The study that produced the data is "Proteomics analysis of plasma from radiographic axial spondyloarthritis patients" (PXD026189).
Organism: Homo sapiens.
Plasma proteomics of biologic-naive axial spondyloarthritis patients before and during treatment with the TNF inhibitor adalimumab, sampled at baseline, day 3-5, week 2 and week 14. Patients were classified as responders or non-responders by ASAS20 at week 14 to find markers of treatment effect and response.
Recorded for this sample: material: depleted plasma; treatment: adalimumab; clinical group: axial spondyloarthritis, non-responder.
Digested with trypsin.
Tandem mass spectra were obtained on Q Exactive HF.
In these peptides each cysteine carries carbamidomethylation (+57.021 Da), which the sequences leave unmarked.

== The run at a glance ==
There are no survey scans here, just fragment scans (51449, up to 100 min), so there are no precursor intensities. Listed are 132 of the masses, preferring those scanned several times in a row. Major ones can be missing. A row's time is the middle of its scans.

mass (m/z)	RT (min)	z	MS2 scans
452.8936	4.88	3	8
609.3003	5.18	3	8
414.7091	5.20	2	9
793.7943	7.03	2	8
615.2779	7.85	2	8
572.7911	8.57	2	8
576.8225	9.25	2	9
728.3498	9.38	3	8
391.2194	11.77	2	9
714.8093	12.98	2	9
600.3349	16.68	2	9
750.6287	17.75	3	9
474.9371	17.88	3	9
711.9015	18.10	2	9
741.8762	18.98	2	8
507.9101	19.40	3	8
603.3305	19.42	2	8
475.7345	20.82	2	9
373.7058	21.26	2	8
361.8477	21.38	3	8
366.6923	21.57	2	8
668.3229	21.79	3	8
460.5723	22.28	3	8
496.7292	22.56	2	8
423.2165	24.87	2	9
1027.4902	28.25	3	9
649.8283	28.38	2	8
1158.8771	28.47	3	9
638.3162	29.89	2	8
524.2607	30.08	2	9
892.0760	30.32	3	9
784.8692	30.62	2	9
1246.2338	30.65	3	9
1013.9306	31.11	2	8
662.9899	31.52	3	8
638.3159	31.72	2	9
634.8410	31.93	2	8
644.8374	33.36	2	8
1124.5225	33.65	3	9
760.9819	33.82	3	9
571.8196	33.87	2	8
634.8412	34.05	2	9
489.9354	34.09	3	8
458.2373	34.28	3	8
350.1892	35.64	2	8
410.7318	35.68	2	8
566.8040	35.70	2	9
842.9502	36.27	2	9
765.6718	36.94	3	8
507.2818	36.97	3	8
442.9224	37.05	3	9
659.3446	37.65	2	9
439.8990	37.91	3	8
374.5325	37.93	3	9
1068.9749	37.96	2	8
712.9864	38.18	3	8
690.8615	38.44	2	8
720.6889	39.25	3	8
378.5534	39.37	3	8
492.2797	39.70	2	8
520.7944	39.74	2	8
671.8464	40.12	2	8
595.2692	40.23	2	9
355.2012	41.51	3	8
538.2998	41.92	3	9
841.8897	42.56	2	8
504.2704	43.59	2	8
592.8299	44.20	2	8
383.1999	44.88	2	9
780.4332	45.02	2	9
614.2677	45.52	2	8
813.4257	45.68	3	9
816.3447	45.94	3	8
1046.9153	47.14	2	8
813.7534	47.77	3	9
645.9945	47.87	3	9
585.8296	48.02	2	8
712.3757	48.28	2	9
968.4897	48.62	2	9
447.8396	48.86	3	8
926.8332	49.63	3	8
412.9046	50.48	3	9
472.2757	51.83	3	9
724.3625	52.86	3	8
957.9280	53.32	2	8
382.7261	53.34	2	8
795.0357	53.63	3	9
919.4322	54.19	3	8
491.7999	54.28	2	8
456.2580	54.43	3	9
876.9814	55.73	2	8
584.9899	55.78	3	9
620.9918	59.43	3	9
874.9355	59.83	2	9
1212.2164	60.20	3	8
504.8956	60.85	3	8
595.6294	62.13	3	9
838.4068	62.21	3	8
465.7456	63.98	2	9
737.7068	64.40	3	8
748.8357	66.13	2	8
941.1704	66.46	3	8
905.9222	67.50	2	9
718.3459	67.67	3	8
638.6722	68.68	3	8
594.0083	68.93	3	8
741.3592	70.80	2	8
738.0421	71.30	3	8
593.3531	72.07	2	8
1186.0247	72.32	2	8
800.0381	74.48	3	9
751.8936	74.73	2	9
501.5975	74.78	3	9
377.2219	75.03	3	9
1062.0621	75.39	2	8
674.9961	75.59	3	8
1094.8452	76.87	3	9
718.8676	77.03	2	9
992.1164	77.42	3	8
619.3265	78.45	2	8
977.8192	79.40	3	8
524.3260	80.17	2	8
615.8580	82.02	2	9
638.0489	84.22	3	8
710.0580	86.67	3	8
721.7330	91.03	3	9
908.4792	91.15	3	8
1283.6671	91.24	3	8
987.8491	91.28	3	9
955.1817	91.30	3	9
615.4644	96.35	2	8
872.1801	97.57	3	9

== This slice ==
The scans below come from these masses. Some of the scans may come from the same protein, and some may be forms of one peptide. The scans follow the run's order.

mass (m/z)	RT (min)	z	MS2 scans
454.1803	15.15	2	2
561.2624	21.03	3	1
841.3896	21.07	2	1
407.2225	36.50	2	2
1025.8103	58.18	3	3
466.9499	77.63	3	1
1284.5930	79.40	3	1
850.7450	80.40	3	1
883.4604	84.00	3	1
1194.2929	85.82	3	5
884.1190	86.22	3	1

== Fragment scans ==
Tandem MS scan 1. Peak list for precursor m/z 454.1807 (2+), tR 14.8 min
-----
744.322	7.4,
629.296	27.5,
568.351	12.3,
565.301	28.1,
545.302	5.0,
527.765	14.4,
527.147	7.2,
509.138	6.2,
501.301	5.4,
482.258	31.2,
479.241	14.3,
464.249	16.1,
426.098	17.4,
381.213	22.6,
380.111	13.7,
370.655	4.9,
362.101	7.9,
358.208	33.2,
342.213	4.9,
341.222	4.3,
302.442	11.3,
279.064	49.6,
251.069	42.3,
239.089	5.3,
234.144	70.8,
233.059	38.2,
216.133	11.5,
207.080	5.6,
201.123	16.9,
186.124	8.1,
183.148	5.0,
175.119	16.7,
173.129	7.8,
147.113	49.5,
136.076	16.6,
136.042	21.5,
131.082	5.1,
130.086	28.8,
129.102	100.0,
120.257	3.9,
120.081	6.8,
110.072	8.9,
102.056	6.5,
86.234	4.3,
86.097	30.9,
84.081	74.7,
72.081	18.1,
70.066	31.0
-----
Best candidate: M[+31.9898]DM[+15.9949]TFSK (90%)
Protein: Apolipoprotein B-100 (APOB, P04114)
Peak identities: 84.081 [imm K-NH3] | 120.081 [imm F] | 129.102 [y1-H2O] | 130.086 [y1-NH3] | 136.042 [a1] | 147.113 [y1] | 216.133 [y2-H2O] | 234.144 [y2] | 251.069 [a2] | 279.064 [b2] | 362.101 [b3-CH4SO] | 381.213 [y3] | 426.098 [b3] | 464.249 [y4-H2O] | 482.258 [y4] | 509.138 [b4-H2O] | 527.147 [b4] | 565.301 [y5-CH4SO] | 629.296 [y5] | 744.322 [y6]

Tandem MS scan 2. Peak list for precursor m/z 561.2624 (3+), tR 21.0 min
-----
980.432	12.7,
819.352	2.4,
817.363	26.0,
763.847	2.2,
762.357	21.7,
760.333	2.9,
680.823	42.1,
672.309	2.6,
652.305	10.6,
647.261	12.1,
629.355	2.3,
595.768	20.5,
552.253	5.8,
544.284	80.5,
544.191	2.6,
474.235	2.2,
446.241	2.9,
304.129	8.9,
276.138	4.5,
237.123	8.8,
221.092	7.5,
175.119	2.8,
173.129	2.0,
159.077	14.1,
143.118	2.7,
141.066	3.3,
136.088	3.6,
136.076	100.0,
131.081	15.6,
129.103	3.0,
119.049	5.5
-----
Best candidate: GTYGLSCQRDPNTGR (99%)
Protein: Apolipoprotein B-100 (APOB, P04114)
Peak identities: 131.081 [a2] | 136.076 [imm Y] | 141.066 [b2-H2O] | 159.077 [b2] | 175.119 [y1] | 221.092 [int YG] | 304.129 [b3-H2O] | 474.235 [b5-H2O] | 544.284 [y5] | 552.253 [y9++] | 595.768 [y10++] | 652.305 [y11++] | 672.309 [y12-NH3++] | 680.823 [y12++] | 762.357 [y13++]

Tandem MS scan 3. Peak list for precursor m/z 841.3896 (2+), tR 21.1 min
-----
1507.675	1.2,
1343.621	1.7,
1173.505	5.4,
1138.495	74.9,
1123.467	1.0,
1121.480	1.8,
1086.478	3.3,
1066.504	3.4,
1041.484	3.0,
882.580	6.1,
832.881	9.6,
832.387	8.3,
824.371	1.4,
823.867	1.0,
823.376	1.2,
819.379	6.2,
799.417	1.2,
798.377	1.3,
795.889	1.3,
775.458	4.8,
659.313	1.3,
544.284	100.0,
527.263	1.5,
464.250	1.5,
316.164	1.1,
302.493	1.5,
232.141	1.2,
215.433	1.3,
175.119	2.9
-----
Best candidate: GTYGLSCQRDPNTGR (90%)
Protein: Apolipoprotein B-100 (APOB, P04114)
Peak identities: 175.119 [y1] | 232.141 [y2] | 316.164 [y3-NH3] | 527.263 [y5-NH3] | 544.284 [y5] | 659.313 [y6] | 832.387 [p-H2O++] | 832.881 [p-NH3++] | 1086.478 [y9-NH3] | 1121.480 [b10-NH3] | 1138.495 [b10] | 1173.505 [y10-NH3] | 1343.621 [y12-NH3] | 1507.675 [b14]

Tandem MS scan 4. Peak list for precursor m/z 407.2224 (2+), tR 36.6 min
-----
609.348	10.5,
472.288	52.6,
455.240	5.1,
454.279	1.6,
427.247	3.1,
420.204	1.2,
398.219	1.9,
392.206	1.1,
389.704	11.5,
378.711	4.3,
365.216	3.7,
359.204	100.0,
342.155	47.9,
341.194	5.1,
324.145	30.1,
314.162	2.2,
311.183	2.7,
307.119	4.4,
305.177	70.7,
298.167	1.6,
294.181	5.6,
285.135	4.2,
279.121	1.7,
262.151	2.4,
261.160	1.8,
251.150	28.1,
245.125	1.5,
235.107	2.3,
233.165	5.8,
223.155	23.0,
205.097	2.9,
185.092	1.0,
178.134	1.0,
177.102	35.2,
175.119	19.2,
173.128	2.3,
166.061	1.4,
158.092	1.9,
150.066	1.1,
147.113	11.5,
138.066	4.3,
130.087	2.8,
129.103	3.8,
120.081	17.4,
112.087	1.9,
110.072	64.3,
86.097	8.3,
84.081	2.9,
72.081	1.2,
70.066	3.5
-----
Best candidate: GFHLPSR (99%)
Protein: Apolipoprotein B-100 (APOB, P04114)
Peak identities: 70.066 [imm P] | 86.097 [imm L/I] | 110.072 [imm H] | 112.087 [imm R-NH3] | 120.081 [imm F] | 158.092 [y1-NH3] | 175.119 [y1] | 177.102 [a2] | 185.092 [int PS] | 205.097 [b2] | 223.155 [int HL-CO] | 245.125 [y2-NH3] | 251.150 [int HL] | 262.151 [y2] | 285.135 [int FH] | 305.177 [y5++] | 314.162 [a3] | 324.145 [b3-H2O] | 341.194 [y3-H2O] | 342.155 [b3] | 359.204 [y3] | 378.711 [y6++] | 398.219 [p-H2O++] | 427.247 [a4] | 454.279 [y4-H2O] | 455.240 [b4] | 472.288 [y4] | 609.348 [y5]

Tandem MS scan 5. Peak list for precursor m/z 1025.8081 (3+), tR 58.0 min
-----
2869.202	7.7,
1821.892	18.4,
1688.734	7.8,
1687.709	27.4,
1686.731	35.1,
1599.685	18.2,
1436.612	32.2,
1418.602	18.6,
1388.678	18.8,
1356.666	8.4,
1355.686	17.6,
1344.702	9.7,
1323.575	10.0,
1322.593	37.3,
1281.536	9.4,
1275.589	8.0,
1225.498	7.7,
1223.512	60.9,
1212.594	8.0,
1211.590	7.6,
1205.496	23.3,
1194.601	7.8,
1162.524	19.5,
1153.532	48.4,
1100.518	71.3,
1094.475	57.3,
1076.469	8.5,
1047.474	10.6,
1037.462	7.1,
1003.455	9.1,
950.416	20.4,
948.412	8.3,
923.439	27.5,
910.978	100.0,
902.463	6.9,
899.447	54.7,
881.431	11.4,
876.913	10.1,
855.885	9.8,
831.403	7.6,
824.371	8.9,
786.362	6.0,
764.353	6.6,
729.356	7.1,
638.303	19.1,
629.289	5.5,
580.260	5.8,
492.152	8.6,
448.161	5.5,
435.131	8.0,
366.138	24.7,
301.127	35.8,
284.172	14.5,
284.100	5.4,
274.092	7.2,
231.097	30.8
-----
Best candidate: YHM[+15.9949]KADSVVDLLSYNVQ[+0.9840]GSGETTYDHK via the M+1 peak (90%)
Protein: Apolipoprotein B-100 (APOB, P04114)
Peak identities: 231.097 [int ET] | 284.172 [y2] | 301.127 [b2] | 448.161 [b3] | 629.289 [b5-H2O] | 638.303 [b11++] | 729.356 [b13-H2O++] | 764.353 [y6] | 876.913 [b15++] | 948.412 [b8] | 950.416 [y8] | 1037.462 [y9] | 1047.474 [b9] | 1076.469 [y10-H2O] | 1094.475 [y10] | 1162.524 [b10] | 1205.496 [y11-H2O] | 1223.512 [y11] | 1275.589 [b11] | 1322.593 [y12] | 1388.678 [b12] | 1418.602 [y13-H2O] | 1436.612 [y13] | 1599.685 [y14] | 1686.731 [y15]

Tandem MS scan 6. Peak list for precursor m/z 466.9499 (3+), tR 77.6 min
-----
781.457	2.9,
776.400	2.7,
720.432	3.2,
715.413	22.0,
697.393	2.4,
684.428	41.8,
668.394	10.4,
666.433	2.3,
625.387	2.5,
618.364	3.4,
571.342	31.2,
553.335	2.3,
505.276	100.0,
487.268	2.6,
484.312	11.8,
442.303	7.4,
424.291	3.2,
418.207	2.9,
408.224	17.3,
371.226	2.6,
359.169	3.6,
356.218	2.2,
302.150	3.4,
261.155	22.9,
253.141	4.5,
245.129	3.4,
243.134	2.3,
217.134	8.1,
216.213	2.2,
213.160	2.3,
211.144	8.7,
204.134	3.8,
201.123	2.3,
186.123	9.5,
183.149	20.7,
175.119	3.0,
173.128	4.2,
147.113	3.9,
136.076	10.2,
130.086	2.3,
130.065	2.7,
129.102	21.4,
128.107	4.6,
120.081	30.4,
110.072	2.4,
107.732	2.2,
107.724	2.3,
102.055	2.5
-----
Best candidate: SLKIEIPLPFGGK (99%)
Protein: Apolipoprotein B-100 (APOB, P04114)
Peak identities: 102.055 [imm E] | 120.081 [imm F] | 129.102 [y1-H2O] | 130.086 [y1-NH3] | 147.113 [y1] | 173.128 [a2] | 183.149 [int IP-CO] | 186.123 [y2-H2O] | 201.123 [b2] | 204.134 [y2] | 211.144 [int IP] | 217.134 [int PF-CO] | 243.134 [int IE] | 245.129 [int PF] | 253.141 [y5++] | 261.155 [y3] | 302.150 [int PFG] | 356.218 [int IEI] | 359.169 [int PFGG] | 371.226 [int KIE] | 408.224 [y4] | 424.291 [b4-H2O] | 442.303 [b4] | 484.312 [int LKIE] | 505.276 [y5] | 553.335 [b5-H2O] | 571.342 [b5] | 618.364 [y6] | 684.428 [b6] | 715.413 [y7]

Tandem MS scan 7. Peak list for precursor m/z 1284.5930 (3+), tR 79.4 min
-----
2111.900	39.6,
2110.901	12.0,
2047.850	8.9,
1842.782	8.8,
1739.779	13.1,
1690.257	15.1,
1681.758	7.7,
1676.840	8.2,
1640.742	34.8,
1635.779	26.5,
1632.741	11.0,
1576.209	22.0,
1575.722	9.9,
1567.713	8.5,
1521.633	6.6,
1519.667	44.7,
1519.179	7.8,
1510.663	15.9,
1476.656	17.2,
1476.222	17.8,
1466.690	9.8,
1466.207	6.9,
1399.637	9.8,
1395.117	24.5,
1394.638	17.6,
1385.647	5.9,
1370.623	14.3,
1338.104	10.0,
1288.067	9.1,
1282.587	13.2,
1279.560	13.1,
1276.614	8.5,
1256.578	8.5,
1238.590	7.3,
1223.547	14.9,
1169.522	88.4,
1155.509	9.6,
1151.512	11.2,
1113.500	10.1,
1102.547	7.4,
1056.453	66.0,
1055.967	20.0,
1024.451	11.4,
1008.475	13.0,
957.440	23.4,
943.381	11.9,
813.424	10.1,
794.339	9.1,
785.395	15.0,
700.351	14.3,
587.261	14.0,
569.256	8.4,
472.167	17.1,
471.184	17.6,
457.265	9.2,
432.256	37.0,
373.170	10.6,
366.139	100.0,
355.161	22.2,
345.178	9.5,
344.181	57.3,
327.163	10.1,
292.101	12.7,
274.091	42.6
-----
Best candidate: ADSVVDLLSYNVQ[+0.9840]GSGETTYDHKNTFTLSCDGSLR via the M+1 peak (75%); ADSVVDLLSYN[+0.9840]VQGSGETTYDHKNTFTLSCDGSLR via the M+1 peak (15%)
Protein: Apolipoprotein B-100 (APOB, P04114)
Peak identities for the leading candidate: 355.161 [b4-H2O] | 373.170 [b4] | 432.256 [y4] | 569.256 [b6-H2O] | 587.261 [b6] | 700.351 [b7] | 794.339 [y7] | 813.424 [b8] | 957.440 [y16++] | 1008.475 [y9] | 1151.512 [y20++] | 1223.547 [y22++] | 1238.590 [y11-H2O] | 1256.578 [y11] | 1276.614 [b12] | 1279.560 [y23-NH3++] | 1288.067 [y23++] | 1370.623 [y12] | 1394.638 [y25++] | 1510.663 [y27-H2O++] | 1519.667 [y27++] | 1567.713 [y28-NH3++] | 1576.209 [y28++] | 1632.741 [y29++] | 1635.779 [y14] | 1681.758 [y30-NH3++] | 1690.257 [y30++] | 1739.779 [y31++]

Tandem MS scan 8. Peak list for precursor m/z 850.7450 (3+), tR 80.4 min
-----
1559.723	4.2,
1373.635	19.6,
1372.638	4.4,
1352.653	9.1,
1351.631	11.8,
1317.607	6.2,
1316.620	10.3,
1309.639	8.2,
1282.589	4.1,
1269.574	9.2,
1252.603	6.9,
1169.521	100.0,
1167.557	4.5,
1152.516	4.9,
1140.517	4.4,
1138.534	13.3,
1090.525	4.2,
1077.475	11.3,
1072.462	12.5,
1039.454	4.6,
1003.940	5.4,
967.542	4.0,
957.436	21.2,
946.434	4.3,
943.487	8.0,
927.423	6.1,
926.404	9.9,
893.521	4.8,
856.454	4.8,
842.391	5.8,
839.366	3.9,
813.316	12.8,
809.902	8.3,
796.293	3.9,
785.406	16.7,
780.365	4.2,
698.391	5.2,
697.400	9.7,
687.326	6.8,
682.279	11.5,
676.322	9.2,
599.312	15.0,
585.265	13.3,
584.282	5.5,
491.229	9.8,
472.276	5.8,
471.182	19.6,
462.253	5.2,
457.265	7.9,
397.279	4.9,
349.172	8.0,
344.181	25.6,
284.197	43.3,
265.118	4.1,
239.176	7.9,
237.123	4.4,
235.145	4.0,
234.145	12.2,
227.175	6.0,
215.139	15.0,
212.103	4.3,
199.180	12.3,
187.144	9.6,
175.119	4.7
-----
Best candidate: GLLIFDASSSWGPQ[+0.9840]M[+15.9949]SASVHLDSK (95%)
Protein: Apolipoprotein B-100 (APOB, P04114)
Peak identities: 234.145 [y2] | 284.197 [b3] | 349.172 [y3] | 397.279 [b4] | 462.253 [y4] | 599.312 [y5] | 687.326 [y13++] | 698.391 [y6] | 780.365 [y14++] | 785.406 [y7] | 856.454 [y8] | 943.487 [y9] | 946.434 [y18++] | 1003.940 [y19++] | 1077.475 [y20++] | 1090.525 [y10] | 1309.639 [y13-CH4SO] | 1316.620 [y12] | 1373.635 [y13] | 1559.723 [y14]

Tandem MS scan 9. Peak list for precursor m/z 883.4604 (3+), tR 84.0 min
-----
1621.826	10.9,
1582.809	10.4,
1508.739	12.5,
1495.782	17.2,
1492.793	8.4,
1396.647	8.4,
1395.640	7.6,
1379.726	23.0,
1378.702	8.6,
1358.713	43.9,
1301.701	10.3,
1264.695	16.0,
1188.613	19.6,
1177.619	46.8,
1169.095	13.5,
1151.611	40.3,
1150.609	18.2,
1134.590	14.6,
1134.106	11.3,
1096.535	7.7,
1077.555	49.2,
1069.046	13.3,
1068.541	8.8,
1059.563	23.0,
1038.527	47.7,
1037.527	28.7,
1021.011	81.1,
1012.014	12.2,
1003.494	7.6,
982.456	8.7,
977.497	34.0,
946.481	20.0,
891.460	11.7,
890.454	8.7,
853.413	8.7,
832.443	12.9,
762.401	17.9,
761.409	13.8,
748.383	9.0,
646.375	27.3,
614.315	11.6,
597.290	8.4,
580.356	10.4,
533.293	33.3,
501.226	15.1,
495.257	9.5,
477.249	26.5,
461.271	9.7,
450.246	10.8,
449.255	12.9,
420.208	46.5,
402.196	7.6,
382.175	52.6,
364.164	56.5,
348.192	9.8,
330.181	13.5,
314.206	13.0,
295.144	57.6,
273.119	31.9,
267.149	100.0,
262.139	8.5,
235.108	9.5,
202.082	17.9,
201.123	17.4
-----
Best candidate: FFSLLSGSLNSHGLELNADILGTDK (99%)
Protein: Apolipoprotein B-100 (APOB, P04114)
Peak identities: 201.123 [int SL] | 202.082 [int NS] | 235.108 [int FS] | 262.139 [y2] | 267.149 [y5++] | 295.144 [b2] | 314.206 [int SLL] | 330.181 [int FSL-H2O] | 348.192 [int FSL] | 364.164 [b3-H2O] | 382.175 [b3] | 402.196 [y4-H2O] | 420.208 [y4] | 477.249 [b4-H2O] | 495.257 [b4] | 533.293 [y5] | 646.375 [y6] | 748.383 [y14++] | 761.409 [y7] | 832.443 [y8] | 946.481 [y9] | 977.497 [y19++] | 1012.014 [y20-H2O++] | 1021.011 [y20++] | 1059.563 [y10] | 1068.541 [y21-H2O++] | 1069.046 [y21-NH3++] | 1077.555 [y21++] | 1134.106 [y22++] | 1134.590 [b22-H2O++] | 1169.095 [y23-NH3++] | 1177.619 [y23++] | 1188.613 [y11] | 1301.701 [y12] | 1358.713 [y13] | 1495.782 [y14] | 1582.809 [y15]

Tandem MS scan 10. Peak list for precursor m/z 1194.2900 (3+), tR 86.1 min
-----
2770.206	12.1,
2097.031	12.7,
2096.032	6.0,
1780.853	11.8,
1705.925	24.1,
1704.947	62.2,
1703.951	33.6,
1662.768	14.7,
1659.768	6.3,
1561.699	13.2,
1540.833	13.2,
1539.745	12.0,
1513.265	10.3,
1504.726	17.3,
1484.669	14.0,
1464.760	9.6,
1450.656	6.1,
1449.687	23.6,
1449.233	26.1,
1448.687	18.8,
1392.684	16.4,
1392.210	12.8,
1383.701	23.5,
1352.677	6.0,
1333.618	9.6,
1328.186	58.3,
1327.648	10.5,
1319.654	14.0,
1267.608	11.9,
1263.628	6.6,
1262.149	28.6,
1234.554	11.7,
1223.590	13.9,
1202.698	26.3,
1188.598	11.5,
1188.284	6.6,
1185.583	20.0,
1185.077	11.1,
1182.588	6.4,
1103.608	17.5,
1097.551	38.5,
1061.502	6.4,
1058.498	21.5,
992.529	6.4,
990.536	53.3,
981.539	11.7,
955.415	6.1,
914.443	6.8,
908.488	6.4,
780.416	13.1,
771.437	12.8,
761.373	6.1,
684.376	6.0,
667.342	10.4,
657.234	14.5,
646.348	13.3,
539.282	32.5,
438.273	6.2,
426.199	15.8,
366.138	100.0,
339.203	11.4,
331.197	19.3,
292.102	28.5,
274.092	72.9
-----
Best candidate: QTVNLQLQ[+0.9840]PYSLVTTLNSDLKYN[+0.9840]ALDLTNNGK (75%); QTVNLQLQPYSLVTTLNSDLKYN[+0.9840]ALDLTNNGK via the M+1 peak (10%)
Protein: Apolipoprotein B-100 (APOB, P04114)
Peak identities for the leading candidate: 426.199 [b4-NH3] | 539.282 [b5-NH3] | 646.348 [y6] | 667.342 [b6-NH3] | 761.373 [y7] | 780.416 [b7-NH3] | 908.488 [b8-H2O] | 1188.284 [p-H2O+++] | 1188.598 [p-NH3+++] | 1223.590 [y11] | 1319.654 [y24-NH3++] | 1328.186 [y24++] | 1383.701 [y25-H2O++] | 1392.684 [y25++] | 1449.233 [y26++] | 1464.760 [y13] | 1504.726 [y27-NH3++] | 1513.265 [y27++] | 1780.853 [y16] | 2096.032 [y19] | 2097.031 [y19 iso1]

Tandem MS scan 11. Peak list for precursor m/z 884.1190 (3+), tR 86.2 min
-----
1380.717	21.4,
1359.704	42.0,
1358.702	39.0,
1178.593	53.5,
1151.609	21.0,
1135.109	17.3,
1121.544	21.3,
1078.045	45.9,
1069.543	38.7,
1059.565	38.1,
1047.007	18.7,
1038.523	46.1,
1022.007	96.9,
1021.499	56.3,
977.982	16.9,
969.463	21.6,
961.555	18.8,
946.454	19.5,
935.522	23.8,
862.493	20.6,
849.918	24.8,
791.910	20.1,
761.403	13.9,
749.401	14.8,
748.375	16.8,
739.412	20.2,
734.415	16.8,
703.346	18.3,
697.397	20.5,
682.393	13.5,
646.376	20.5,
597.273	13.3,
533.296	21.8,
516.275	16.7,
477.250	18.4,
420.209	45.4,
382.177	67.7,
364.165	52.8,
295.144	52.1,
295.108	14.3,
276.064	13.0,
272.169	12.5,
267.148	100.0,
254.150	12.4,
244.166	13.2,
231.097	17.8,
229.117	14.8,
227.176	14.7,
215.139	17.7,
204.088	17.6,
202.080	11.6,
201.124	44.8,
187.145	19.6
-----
Best candidate: FFSLLSGSLN[+0.9840]SHGLELNADILGTDK via the M+1 peak (90%)
Protein: Apolipoprotein B-100 (APOB, P04114)
Peak identities: 201.124 [int SL] | 227.176 [int LL] | 229.117 [int LN[+0.9840]] | 267.148 [y5++] | 295.144 [b2] | 364.165 [b3-H2O] | 382.177 [b3] | 420.209 [y4] | 477.250 [b4-H2O] | 516.275 [y5-NH3] | 533.296 [y5] | 646.376 [y6] | 761.403 [y7] | 791.910 [y15++] | 969.463 [y19-NH3++] | 977.982 [y19++] | 1021.499 [y20++] | 1022.007 [y20++ iso1] | 1059.565 [y10] | 1069.543 [y21-NH3++] | 1078.045 [y21++] | 1358.702 [y13] | 1359.704 [y13 iso1]

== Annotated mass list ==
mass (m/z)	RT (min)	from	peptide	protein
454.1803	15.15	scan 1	M[+31.9898]DM[+15.9949]TFSK	APOB
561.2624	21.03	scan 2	GTYGLSCQRDPNTGR	APOB
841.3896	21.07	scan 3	GTYGLSCQRDPNTGR	APOB
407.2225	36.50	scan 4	GFHLPSR	APOB
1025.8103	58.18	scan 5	YHM[+15.9949]KADSVVDLLSYNVQ[+0.9840]GSGETTYDHK via the M+1 peak	APOB
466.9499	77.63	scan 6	SLKIEIPLPFGGK	APOB
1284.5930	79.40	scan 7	ADSVVDLLSYNVQ[+0.9840]GSGETTYDHKNTFTLSCDGSLR via the M+1 peak (uncertain)	APOB
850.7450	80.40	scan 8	GLLIFDASSSWGPQ[+0.9840]M[+15.9949]SASVHLDSK	APOB
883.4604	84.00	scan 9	FFSLLSGSLNSHGLELNADILGTDK	APOB
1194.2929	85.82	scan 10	QTVNLQLQ[+0.9840]PYSLVTTLNSDLKYN[+0.9840]ALDLTNNGK (uncertain)	APOB
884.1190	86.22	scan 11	FFSLLSGSLN[+0.9840]SHGLELNADILGTDK via the M+1 peak	APOB

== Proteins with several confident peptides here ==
- Scans 1, 2, 3, 4, 5, 6, 7, 8, 9, 10 and 11: 9 peptides of Apolipoprotein B-100 (APOB, P04114). These scans cover residues 1293-1305, 1327-1333, 1389-1427, 1451-1474, 1499-1513, 1587-1593, 1611-1635 and 1782-1813 of its 4563 residues.